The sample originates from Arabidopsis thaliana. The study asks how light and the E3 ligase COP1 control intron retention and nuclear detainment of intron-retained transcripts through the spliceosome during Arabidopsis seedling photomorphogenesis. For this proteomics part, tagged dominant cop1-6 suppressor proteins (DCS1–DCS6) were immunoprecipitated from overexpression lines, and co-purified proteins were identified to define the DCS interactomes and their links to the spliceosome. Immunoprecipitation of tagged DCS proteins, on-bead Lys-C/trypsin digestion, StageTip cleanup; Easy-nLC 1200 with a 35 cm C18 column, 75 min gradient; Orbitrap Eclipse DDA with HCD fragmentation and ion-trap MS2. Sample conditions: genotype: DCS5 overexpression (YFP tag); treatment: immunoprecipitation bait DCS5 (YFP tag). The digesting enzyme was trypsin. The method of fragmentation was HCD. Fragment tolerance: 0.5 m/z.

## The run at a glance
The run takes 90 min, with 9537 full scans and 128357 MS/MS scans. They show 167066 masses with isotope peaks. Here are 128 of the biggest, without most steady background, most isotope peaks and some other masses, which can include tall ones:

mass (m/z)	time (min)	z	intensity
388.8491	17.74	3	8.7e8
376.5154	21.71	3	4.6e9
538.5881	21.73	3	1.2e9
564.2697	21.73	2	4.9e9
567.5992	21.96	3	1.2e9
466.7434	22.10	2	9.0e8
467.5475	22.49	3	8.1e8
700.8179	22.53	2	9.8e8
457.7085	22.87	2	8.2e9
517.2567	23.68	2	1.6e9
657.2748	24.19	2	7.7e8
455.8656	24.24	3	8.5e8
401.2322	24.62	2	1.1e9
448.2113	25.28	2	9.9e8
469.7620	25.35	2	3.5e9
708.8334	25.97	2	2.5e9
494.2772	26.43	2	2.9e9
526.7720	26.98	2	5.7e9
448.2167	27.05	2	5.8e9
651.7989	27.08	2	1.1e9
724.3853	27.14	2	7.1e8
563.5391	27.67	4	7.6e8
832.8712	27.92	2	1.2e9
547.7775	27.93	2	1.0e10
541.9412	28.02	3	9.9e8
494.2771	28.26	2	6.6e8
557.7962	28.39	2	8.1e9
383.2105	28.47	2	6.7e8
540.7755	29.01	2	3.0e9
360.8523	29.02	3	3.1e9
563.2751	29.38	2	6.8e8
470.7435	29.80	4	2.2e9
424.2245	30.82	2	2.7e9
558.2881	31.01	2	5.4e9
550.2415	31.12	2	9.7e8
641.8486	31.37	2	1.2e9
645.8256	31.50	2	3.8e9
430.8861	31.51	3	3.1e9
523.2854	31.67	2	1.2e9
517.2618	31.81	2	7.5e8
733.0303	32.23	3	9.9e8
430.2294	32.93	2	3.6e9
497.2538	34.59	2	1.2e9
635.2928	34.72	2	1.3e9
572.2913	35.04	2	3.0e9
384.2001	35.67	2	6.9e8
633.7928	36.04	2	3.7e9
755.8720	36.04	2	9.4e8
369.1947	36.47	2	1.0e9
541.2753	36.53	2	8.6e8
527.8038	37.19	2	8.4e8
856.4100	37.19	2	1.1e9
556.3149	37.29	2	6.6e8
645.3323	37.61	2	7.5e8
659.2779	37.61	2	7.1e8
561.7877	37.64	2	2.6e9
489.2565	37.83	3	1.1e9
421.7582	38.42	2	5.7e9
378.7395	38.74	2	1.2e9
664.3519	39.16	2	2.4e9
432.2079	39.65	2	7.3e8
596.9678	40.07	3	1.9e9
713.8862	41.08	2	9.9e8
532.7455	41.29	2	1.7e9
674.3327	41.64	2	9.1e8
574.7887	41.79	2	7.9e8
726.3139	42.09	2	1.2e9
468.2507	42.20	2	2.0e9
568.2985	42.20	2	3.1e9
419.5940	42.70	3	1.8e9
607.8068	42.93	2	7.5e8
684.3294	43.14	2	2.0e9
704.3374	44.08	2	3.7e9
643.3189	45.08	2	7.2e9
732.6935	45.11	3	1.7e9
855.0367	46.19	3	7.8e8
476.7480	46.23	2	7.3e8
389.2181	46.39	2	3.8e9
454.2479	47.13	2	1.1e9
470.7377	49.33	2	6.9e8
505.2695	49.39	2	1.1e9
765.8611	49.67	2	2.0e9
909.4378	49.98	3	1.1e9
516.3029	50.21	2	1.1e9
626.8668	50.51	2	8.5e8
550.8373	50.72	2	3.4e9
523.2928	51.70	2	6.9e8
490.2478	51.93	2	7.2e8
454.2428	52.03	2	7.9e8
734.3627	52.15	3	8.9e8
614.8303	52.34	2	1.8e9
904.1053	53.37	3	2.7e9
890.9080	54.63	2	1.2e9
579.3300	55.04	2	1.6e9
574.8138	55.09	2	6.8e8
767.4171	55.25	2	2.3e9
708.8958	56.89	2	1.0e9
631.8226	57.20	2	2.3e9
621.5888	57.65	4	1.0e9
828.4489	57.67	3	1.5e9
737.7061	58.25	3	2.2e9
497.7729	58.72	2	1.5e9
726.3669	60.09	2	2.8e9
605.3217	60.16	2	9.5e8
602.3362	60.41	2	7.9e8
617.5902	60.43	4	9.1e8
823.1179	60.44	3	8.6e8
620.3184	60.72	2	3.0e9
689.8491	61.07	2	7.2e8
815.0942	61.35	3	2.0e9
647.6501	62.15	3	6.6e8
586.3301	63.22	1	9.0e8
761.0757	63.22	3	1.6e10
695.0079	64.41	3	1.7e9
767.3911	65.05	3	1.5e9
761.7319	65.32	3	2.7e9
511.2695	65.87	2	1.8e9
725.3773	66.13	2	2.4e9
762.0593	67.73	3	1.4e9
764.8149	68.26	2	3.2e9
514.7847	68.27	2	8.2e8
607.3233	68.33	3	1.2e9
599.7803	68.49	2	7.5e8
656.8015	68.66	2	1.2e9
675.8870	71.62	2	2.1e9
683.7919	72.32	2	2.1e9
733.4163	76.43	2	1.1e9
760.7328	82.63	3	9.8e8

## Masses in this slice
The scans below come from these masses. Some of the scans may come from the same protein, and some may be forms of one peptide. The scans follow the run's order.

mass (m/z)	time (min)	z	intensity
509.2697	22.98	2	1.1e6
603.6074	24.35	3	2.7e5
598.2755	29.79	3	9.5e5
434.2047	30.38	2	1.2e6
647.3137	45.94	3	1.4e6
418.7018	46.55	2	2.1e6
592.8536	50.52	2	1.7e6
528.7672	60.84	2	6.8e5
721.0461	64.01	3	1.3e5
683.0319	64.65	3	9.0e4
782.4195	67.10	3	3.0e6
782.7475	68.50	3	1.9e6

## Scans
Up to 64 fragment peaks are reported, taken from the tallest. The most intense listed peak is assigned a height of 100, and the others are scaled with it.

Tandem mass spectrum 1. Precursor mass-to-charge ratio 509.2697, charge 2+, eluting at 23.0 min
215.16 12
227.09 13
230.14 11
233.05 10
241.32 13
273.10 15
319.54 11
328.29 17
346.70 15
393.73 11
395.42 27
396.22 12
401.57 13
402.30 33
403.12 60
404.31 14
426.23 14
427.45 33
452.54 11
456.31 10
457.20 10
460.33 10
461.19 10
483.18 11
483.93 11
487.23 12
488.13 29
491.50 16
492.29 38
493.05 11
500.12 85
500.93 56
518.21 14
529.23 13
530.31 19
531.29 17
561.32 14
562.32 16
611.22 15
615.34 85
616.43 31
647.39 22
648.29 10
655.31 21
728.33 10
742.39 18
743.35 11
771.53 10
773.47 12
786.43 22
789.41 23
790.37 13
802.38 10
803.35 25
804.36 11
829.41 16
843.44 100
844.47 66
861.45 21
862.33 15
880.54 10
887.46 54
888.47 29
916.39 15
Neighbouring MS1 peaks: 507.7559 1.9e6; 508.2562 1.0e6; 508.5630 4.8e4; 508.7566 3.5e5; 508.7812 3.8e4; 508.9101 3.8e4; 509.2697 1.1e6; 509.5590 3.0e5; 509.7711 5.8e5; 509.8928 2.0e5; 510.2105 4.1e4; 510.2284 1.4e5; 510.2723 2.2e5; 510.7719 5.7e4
Interpreted peaks:
403.12  y_3
518.21  y_4
647.39  y_5
803.35  y_6
402.30  y_6++
215.16  b_2
615.34  b_5
728.33  b_6
843.44  b_7
273.10  y_2-NH3
483.18  b_4-NH3
404.31  y_3 isotope
616.43  b_5 isotope
648.29  y_5 isotope
804.36  y_6 isotope
844.47  b_7 isotope
Likeliest peptide: ITREDIDR 0.99
Protein: Sucrose-phosphate synthase 4 (SPS4, F4JLK2)

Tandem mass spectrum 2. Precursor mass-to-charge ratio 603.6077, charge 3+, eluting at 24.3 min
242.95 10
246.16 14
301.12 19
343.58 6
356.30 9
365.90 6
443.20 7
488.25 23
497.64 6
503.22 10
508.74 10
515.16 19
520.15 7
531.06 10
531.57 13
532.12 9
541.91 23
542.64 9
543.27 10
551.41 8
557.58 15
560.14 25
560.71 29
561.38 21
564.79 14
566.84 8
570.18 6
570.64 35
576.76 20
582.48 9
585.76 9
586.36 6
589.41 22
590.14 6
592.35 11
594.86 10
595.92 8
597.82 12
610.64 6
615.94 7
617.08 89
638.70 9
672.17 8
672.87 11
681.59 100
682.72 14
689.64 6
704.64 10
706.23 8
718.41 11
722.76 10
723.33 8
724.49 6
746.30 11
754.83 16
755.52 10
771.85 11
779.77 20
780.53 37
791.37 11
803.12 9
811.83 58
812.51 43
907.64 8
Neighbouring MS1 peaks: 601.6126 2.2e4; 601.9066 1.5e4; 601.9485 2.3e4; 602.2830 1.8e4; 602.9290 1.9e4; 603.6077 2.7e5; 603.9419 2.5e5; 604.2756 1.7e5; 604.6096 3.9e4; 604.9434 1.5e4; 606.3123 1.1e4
Interpreted peaks:
246.16  y_2
488.25  y_5
589.41  y_6
791.37  y_8
560.71  y_11++
617.08  y_12++
681.59  y_13++
754.83  y_14++
811.83  y_15++
301.12  b_3
610.64  b_11++
689.64  b_13++
718.41  b_14++
551.41  y_11-H2O++
443.20  b_8-H2O++
597.82  precursor-H2O+++
Likeliest peptide: GENM(ox)ELGRDSDTGGQVK 0.99
Protein: Sucrose-phosphate synthase 4 (SPS4, F4JLK2) (or a close relative)

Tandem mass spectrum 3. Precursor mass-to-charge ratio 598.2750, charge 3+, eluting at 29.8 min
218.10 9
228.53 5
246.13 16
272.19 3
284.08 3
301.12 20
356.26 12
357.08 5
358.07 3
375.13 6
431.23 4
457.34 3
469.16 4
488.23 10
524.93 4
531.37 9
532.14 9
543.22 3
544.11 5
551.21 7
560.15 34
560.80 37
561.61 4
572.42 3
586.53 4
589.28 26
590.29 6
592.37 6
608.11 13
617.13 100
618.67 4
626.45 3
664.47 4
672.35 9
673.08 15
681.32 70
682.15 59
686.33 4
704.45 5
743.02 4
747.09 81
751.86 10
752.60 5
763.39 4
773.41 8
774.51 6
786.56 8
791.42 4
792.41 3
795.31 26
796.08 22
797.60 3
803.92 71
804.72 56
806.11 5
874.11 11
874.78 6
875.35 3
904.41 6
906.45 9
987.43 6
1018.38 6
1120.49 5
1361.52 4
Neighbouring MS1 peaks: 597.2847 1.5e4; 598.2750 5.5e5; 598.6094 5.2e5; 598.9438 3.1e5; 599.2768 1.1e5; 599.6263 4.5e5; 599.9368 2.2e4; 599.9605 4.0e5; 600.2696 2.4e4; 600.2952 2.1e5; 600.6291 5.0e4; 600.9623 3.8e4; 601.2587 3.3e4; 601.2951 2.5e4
Compared with scan 2, this peptide measures about 16.00 Da lighter. Recurring here: scan 2's b_3, y_2, y_5, y_6, y_8, y_12++ and y_13++. Moved by the same mass, divided by the ion's charge: scan 2's y_14++ to 747.09, y_15++ to 803.92.
Interpreted peaks:
246.13  y_2
431.23  y_4
488.23  y_5
589.28  y_6
704.45  y_7
791.42  y_8
906.45  y_9
532.14  y_10++
560.15  y_11++
617.13  y_12++
1361.52  y_13
681.32  y_13++
747.09  y_14++
803.92  y_15++
301.12  b_3
356.26  y_3-H2O
686.33  y_7-H2O
551.21  y_11-H2O++
672.35  y_13-H2O++
284.08  b_3-NH3
543.22  b_5-H2O
544.11  b_5-NH3
608.11  y_12-H2O++ or y_12-NH3++
795.31  y_15-NH3++ or y_15-H2O++
590.29  y_6 isotope
Likeliest peptide: GENMELGRDSDTGGQVK 0.99
Protein: Sucrose-phosphate synthase 4 (SPS4, F4JLK2) (or a close relative)

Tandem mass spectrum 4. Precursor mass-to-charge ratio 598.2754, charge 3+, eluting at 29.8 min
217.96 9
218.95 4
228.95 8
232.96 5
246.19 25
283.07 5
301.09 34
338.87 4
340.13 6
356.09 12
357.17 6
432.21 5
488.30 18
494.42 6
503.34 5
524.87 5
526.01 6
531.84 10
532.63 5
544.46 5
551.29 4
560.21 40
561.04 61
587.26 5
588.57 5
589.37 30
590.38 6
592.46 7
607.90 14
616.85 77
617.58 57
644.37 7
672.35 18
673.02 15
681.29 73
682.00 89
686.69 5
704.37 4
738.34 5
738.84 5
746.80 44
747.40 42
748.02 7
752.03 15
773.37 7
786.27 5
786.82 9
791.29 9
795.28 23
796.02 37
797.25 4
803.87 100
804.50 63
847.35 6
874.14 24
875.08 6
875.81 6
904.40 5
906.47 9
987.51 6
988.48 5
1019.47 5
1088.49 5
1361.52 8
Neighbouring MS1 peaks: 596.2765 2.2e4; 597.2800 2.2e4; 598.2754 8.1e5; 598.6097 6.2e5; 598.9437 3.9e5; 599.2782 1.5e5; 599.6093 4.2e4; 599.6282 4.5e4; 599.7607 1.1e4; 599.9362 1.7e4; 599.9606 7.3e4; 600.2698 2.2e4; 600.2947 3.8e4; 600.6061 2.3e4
Same precursor as scan 3 and at about the same time. Shared peaks include that scan's y_8, y_9, y_10++, y_11++, y_12++, y_13++, y_14++ and y_15++.
Interpreted peaks:
246.19  y_2
488.30  y_5
589.37  y_6
704.37  y_7
791.29  y_8
906.47  y_9
531.84  y_10++
560.21  y_11++
616.85  y_12++
681.29  y_13++
746.80  y_14++
803.87  y_15++
301.09  b_3
432.21  b_4
682.00  b_13++
773.37  y_8-H2O
551.29  y_11-H2O++
607.90  y_12-H2O++
672.35  y_13-H2O++
283.07  b_3-H2O
644.37  b_12-H2O++
673.02  b_13-H2O++ or y_13-NH3++
795.28  y_15-NH3++ or y_15-H2O++
590.38  y_6 isotope
Likeliest peptide: GENMELGRDSDTGGQVK 0.99
Protein: Sucrose-phosphate synthase 4 (SPS4, F4JLK2) (or a close relative)

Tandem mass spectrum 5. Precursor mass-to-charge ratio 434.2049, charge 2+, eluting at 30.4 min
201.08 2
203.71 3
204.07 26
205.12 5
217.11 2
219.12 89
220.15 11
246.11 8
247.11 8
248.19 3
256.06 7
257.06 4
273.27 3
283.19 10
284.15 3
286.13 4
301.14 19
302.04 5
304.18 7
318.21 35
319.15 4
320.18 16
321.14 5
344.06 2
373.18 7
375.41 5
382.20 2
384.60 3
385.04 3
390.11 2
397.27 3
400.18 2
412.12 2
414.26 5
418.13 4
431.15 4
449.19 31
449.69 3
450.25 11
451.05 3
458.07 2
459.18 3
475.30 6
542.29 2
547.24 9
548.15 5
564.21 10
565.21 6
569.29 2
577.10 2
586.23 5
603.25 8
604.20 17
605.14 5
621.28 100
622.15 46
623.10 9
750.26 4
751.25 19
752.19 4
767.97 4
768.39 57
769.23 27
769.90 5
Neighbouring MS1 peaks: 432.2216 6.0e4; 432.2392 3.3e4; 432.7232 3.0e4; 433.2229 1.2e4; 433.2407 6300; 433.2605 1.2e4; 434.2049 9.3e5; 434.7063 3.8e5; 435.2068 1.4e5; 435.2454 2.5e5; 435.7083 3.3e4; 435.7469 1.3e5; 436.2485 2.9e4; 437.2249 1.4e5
Interpreted peaks:
204.07  y_2
318.21  y_3
449.19  y_4
564.21  y_5
621.28  y_6
768.39  y_7
304.18  b_3
301.14  y_3-NH3
547.24  y_5-NH3
603.25  y_6-H2O
604.20  y_6-NH3
751.25  y_7-NH3
286.13  b_3-H2O
219.12  a_2
605.14  y_6-NH3 isotope
622.15  y_6 isotope
752.19  y_7-NH3 isotope
769.23  y_7 isotope
Likeliest peptide: VFGDMNGK 0.99
Protein: Sucrose-phosphate synthase 4 (SPS4, F4JLK2)

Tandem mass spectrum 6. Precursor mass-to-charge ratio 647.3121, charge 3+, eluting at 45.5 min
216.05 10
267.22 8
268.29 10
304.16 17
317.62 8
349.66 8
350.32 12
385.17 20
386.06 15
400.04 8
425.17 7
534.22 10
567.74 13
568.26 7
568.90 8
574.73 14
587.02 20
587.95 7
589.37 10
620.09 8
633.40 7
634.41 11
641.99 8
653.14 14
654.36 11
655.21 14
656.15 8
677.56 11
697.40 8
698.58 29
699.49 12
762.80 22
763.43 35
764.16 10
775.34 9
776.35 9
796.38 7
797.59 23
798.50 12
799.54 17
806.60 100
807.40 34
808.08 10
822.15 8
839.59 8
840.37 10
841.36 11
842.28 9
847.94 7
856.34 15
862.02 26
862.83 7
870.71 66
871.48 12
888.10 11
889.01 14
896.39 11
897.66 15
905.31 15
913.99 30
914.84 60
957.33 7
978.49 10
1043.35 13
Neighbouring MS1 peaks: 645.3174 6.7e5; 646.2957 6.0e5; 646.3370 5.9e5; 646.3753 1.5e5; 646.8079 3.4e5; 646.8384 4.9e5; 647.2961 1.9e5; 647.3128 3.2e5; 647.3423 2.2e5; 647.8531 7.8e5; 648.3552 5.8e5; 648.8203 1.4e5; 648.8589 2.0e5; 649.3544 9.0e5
Interpreted peaks:
677.56  y_6
978.49  y_9
762.80  y_14++
870.71  y_16++
913.99  y_17++
847.94  b_16++
567.74  y_10++ or b_11++
806.60  y_15++ or y_7
Likeliest peptide: LSQSGAFDRDGEANVFAR 0.99
Protein: Nuclear pore complex protein NUP133 (NUP133, F4IGA5)

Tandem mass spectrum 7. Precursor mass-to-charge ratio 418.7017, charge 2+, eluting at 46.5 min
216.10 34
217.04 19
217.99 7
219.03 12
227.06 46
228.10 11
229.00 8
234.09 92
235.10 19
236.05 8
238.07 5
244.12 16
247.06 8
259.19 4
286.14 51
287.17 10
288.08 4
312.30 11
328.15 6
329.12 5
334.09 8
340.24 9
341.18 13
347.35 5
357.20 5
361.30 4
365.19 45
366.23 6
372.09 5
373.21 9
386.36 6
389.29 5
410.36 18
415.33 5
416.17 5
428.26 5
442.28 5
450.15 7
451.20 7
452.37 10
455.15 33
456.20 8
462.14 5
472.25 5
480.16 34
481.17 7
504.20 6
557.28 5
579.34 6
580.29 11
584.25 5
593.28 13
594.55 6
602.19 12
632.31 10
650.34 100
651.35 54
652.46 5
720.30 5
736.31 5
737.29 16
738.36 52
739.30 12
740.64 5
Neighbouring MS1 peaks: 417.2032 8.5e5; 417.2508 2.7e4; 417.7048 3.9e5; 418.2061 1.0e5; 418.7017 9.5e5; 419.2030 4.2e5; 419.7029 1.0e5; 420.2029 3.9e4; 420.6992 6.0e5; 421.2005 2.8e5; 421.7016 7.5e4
Interpreted peaks:
234.09  y_2
365.19  y_3
480.16  y_4
593.28  y_5
650.34  y_6
244.12  b_2
357.20  b_3
472.25  b_4
462.14  y_4-H2O
632.31  y_6-H2O
216.10  a_2
366.23  y_3 isotope
481.17  y_4 isotope
651.35  y_6 isotope
Likeliest peptide: WGIDMSK 0.85
Protein: Sucrose-phosphate synthase 4 (SPS4, F4JLK2)

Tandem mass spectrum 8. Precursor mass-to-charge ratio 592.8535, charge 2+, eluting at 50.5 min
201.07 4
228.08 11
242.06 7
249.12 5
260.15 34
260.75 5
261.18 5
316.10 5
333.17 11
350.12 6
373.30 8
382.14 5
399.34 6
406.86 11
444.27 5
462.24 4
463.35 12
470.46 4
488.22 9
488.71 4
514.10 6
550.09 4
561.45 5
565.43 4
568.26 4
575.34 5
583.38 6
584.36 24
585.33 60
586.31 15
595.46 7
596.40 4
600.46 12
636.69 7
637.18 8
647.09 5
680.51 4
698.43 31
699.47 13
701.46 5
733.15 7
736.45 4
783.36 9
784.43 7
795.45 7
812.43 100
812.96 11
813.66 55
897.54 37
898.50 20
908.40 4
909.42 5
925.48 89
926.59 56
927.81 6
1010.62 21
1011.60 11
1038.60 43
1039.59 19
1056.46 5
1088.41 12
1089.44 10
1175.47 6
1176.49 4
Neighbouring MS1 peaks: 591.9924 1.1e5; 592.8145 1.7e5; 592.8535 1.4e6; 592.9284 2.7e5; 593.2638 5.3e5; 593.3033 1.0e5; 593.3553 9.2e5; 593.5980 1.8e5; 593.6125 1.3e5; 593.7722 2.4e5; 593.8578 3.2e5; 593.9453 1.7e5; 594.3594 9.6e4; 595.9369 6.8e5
Interpreted peaks:
260.15  y_2
373.30  y_3
600.46  y_5
399.34  b_3
585.33  b_5
698.43  b_6
812.43  b_7
406.86  b_7++
925.48  b_8
463.35  b_8++
1038.60  b_9
583.38  y_5-NH3
382.14  b_3-NH3
568.26  b_5-NH3
680.51  b_6-H2O
795.45  b_7-NH3
908.40  b_8-NH3
897.54  a_8 or y_8-H2O
1010.62  y_9-H2O or a_9
586.31  b_5 isotope
699.47  b_6 isotope
926.59  b_8 isotope
1039.59  b_9 isotope
Likeliest peptide: RIEADLNLLK 0.99
Protein: Nuclear pore complex protein NUP133 (NUP133, F4IGA5)

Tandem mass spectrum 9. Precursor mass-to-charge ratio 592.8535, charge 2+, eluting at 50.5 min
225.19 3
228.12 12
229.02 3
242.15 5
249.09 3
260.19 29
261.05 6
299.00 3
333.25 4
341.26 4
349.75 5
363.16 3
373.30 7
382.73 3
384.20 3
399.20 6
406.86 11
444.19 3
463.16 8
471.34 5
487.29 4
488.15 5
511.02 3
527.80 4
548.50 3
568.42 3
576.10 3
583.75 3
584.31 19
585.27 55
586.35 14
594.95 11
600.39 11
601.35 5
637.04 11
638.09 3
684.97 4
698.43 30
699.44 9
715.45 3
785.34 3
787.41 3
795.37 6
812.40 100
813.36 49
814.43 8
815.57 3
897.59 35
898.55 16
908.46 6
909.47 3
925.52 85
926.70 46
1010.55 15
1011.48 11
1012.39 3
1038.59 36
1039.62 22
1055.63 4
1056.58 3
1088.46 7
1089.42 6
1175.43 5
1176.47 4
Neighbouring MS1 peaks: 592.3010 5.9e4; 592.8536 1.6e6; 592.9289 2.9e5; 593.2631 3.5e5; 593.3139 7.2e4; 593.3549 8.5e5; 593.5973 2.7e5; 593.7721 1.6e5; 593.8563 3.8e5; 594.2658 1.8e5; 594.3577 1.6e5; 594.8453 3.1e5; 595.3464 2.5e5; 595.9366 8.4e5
The same precursor as scan 8 and at about the same time. Shared peaks include scan 8's b_6, b_7, b_7++, b_8, b_9, y_2, y_3 and y_5.
Interpreted peaks:
260.19  y_2
373.30  y_3
487.29  y_4
600.39  y_5
715.45  y_6
399.20  b_3
585.27  b_5
698.43  b_6
812.40  b_7
406.86  b_7++
925.52  b_8
1038.59  b_9
795.37  b_7-NH3
908.46  b_8-NH3
1010.55  y_9-H2O or a_9
586.35  b_5 isotope
601.35  y_5 isotope
699.44  b_6 isotope
813.36  b_7 isotope
909.47  b_8-NH3 isotope
926.70  b_8 isotope
1039.62  b_9 isotope
Likeliest peptide: RIEADLNLLK 0.99
Protein: Nuclear pore complex protein NUP133 (NUP133, F4IGA5)

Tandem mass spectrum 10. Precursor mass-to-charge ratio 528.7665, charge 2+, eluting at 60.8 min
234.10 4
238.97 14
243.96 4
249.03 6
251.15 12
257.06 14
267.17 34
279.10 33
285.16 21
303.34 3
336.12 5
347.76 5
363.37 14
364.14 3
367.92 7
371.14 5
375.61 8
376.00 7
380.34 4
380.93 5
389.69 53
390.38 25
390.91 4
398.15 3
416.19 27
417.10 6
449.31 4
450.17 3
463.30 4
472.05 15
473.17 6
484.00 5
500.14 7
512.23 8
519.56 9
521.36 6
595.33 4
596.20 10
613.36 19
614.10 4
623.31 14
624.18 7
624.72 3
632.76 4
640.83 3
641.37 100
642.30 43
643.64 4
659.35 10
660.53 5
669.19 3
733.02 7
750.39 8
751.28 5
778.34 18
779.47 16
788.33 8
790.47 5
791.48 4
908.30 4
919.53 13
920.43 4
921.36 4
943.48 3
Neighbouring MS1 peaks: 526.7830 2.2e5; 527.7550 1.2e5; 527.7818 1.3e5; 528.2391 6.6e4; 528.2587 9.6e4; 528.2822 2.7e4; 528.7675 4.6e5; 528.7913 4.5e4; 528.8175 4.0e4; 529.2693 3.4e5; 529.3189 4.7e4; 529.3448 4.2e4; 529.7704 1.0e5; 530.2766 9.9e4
Interpreted peaks:
279.10  y_2
416.19  y_3
790.47  y_6
919.53  y_7
267.17  b_2
641.37  b_5
778.34  b_6
389.69  b_6++
249.03  b_2-H2O
623.31  b_5-H2O
613.36  a_5
750.39  a_6
417.10  y_3 isotope
624.18  b_5-H2O isotope
642.30  b_5 isotope
920.43  y_7 isotope
Likeliest peptide: HENFLHFL 0.99
Protein: Nuclear pore complex protein NUP133 (NUP133, F4IGA5)

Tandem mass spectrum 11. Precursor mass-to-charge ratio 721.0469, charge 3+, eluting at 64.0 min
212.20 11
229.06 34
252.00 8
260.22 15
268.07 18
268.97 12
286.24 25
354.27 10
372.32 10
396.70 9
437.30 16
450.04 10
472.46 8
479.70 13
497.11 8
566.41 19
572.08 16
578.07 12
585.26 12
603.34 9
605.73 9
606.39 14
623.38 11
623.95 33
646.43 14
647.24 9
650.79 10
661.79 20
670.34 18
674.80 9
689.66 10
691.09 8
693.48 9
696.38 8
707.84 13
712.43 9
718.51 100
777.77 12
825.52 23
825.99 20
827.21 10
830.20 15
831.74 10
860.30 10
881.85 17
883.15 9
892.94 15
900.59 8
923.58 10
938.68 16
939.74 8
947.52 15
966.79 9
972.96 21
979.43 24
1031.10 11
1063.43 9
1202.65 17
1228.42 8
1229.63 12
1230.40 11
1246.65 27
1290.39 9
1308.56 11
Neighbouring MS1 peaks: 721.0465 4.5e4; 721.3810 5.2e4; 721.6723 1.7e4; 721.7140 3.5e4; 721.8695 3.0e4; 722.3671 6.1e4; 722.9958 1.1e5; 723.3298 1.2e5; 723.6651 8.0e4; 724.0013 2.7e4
Interpreted peaks:
260.22  y_2
646.43  y_6
670.34  y_12++
718.51  y_13++
825.52  y_15++
881.85  y_16++
938.68  y_17++
229.06  b_2
286.24  b_3
268.07  b_3-H2O
Likeliest peptide: NNGLLVDPHDQQAISDALLK 0.99
Protein: Sucrose-phosphate synthase 4 (SPS4, F4JLK2)

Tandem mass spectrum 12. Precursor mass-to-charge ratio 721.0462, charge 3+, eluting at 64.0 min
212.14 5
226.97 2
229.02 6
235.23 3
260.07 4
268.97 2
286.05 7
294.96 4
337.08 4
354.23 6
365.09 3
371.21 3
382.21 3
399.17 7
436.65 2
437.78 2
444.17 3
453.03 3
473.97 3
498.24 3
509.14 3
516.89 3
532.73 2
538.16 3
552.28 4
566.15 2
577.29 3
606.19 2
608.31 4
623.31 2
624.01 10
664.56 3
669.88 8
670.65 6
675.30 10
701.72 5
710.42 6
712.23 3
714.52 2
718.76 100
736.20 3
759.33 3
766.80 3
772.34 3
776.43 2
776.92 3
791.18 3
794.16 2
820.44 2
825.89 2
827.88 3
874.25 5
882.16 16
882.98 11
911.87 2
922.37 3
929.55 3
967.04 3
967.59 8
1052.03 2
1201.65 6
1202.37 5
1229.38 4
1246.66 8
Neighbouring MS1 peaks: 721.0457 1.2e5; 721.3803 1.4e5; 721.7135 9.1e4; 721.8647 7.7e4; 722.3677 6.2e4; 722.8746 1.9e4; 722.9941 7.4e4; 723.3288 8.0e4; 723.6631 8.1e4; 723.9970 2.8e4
The same precursor as scan 11 and at about the same time. Shared peaks include scan 11's b_2, b_3, y_2, y_12++, y_13++ and y_16++.
Interpreted peaks:
260.07  y_2
444.17  y_4
759.33  y_7
1201.65  y_11
669.88  y_12++
718.76  y_13++
882.16  y_16++
967.04  y_18++
229.02  b_2
286.05  b_3
399.17  b_4
538.16  b_10++
Likeliest peptide: NNGLLVDPHDQQAISDALLK 0.99
Protein: Sucrose-phosphate synthase 4 (SPS4, F4JLK2)

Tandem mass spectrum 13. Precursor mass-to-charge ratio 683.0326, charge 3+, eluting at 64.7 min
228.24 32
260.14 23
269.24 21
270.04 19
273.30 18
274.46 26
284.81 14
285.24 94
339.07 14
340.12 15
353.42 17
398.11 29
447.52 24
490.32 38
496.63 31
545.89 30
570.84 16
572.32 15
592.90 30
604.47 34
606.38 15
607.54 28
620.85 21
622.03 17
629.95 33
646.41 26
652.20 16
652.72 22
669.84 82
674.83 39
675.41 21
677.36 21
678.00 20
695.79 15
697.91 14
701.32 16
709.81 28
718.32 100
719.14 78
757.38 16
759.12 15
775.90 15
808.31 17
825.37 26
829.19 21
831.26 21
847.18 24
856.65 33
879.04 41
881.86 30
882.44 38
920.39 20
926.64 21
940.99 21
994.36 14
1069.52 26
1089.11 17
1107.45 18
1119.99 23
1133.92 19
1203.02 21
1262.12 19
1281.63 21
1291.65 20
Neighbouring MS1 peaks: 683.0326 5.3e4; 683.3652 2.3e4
Compared with scan 12, the neutral mass is about 114.04 Da lighter. The peaks in common include scan 12's y_2, y_12++, y_13++ and y_16++. Shifted by that mass: that scan's b_4 to 285.24 (b_3 here).
Interpreted peaks:
260.14  y_2
646.41  y_6
669.84  y_12++
718.32  y_13++
775.90  y_14++
825.37  y_15++
882.44  y_16++
285.24  b_3
398.11  b_4
701.32  b_13++
829.19  b_16-H2O++
677.36  precursor-H2O+++
Likeliest peptide: NGLLVDPHDQQAISDALLK 0.99
Protein: Sucrose-phosphate synthase 4 (SPS4, F4JLK2)

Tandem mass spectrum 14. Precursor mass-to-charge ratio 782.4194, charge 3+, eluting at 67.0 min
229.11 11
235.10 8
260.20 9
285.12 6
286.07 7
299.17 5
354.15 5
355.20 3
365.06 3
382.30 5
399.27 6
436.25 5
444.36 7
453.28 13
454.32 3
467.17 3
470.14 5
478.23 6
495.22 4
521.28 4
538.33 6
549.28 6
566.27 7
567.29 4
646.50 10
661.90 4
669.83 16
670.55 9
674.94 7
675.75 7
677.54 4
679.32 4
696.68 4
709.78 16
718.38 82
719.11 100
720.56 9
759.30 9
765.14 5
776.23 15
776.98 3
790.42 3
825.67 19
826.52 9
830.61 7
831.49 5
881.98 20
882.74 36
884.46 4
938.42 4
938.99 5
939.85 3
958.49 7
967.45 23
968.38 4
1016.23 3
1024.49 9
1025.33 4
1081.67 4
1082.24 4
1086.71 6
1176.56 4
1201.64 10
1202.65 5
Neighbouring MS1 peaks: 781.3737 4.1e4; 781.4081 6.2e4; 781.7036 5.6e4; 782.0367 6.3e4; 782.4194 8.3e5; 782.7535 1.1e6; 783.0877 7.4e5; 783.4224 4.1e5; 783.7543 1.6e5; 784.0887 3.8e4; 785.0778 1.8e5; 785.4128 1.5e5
Relative to scan 11, the neutral mass is about 184.12 Da heavier. Recurring here: scan 11's y_2, y_6, y_13++, y_15++, y_16++ and y_17++. Shifted by that mass: scan 11's b_3 to 470.14 (b_5 here).
Interpreted peaks:
260.20  y_2
444.36  y_4
646.50  y_6
759.30  y_7
830.61  y_8
1086.71  y_10
1201.64  y_11
669.83  y_12++
718.38  y_13++
776.23  y_14++
825.67  y_15++
881.98  y_16++
938.42  y_17++
967.45  y_18++
1024.49  y_19++
299.17  b_3
470.14  b_5
453.28  b_5-NH3
566.27  b_6-NH3
709.78  y_13-H2O++ or y_13-NH3++
454.32  b_5-NH3 isotope
831.49  y_8 isotope
1202.65  y_11 isotope
Likeliest peptide: ALNNGLLVDPHDQQAISDALLK 0.99
Protein: Sucrose-phosphate synthase 4 (SPS4, F4JLK2)

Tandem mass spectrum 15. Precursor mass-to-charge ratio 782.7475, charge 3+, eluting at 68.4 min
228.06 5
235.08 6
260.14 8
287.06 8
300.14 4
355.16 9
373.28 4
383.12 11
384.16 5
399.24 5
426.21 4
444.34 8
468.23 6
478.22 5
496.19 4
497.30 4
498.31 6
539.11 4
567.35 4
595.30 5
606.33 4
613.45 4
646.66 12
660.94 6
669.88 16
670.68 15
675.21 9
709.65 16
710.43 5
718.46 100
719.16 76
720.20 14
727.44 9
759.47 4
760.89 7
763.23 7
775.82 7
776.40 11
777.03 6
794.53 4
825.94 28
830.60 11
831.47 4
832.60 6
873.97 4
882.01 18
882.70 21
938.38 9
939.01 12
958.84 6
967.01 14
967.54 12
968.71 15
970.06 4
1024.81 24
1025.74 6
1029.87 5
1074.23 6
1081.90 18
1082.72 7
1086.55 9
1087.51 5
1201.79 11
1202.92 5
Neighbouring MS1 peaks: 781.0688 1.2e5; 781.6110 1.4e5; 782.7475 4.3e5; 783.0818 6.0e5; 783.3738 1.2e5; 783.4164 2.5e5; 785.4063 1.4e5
Relative to scan 14, this peptide measures about 0.98 Da heavier. Recurring here: that scan's y_8, y_10, y_11, y_12++, y_13++, y_16++, y_18++ and y_19++.
Interpreted peaks:
260.14  y_2
373.28  y_3
444.34  y_4
646.66  y_6
830.60  y_8
1086.55  y_10
1201.79  y_11
669.88  y_12++
718.46  y_13++
882.01  y_16++
939.01  y_17++
967.01  y_18++
1024.81  y_19++
1081.90  y_20++
794.53  b_15++
709.65  y_13-H2O++
567.35  b_6-NH3
831.47  y_8 isotope
1087.51  y_10 isotope
1202.92  y_11 isotope
Likeliest peptide: ALNN(deam)GLLVDPHDQQAISDALLK 0.90 or ALN(deam)NGLLVDPHDQQAISDALLK 0.10
Protein: Sucrose-phosphate synthase 4 (SPS4, F4JLK2)

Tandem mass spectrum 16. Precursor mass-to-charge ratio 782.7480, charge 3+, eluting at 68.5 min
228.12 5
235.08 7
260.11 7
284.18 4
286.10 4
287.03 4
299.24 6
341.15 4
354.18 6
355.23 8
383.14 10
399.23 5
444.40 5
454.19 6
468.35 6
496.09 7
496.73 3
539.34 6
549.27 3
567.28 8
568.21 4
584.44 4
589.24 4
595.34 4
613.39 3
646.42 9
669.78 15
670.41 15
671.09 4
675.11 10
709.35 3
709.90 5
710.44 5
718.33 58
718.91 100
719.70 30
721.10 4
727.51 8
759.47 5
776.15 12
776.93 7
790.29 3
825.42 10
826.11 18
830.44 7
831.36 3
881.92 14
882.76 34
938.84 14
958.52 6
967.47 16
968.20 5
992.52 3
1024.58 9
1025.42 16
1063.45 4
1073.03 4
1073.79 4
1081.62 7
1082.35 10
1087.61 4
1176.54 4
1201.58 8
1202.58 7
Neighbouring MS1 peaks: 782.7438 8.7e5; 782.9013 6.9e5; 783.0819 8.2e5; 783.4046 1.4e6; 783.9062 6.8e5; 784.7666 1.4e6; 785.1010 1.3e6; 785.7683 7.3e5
The same precursor as scan 15 and at about the same time. The peaks in common include that scan's y_11, y_12++, y_13++, y_16++, y_17++, y_18++, y_19++ and y_20++.
Interpreted peaks:
260.11  y_2
444.40  y_4
646.42  y_6
759.47  y_7
830.44  y_8
958.52  y_9
1201.58  y_11
669.78  y_12++
718.33  y_13++
776.15  y_14++
825.42  y_15++
881.92  y_16++
938.84  y_17++
967.47  y_18++
1024.58  y_19++
1081.62  y_20++
299.24  b_3
584.44  b_6
355.23  y_3-H2O
454.19  b_5-NH3
567.28  b_6-NH3
568.21  b_6-NH3 isotope
831.36  y_8 isotope
1202.58  y_11 isotope
Likeliest peptide: ALNN(deam)GLLVDPHDQQAISDALLK 0.95
Protein: Sucrose-phosphate synthase 4 (SPS4, F4JLK2)

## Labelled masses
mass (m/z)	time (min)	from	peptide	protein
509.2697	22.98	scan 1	ITREDIDR	SPS4
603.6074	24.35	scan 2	GENM(ox)ELGRDSDTGGQVK	SPS4 (or a close relative)
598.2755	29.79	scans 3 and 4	GENMELGRDSDTGGQVK	SPS4 (or a close relative)
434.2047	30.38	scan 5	VFGDMNGK	SPS4
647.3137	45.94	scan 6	LSQSGAFDRDGEANVFAR	NUP133
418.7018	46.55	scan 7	WGIDMSK	SPS4
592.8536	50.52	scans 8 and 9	RIEADLNLLK	NUP133
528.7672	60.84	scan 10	HENFLHFL	NUP133
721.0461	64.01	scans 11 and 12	NNGLLVDPHDQQAISDALLK	SPS4
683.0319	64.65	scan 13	NGLLVDPHDQQAISDALLK	SPS4
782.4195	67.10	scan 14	ALNNGLLVDPHDQQAISDALLK	SPS4
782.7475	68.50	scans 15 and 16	ALNN(deam)GLLVDPHDQQAISDALLK	SPS4

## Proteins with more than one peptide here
- Scans 1, 2, 3, 4, 5, 7, 11, 12, 13, 14, 15 and 16: 7 peptides of Sucrose-phosphate synthase 4 (SPS4, F4JLK2). These scans cover residues 47-54, 208-224, 376-383, 636-657 and 965-971 of its 1050 residues. 1 of the peptides could also come from a close relative.
- Scans 6, 8, 9 and 10: 3 peptides of Nuclear pore complex protein NUP133 (NUP133, F4IGA5). These scans cover residues 608-625, 663-670 and 1099-1108 of its 1285 residues.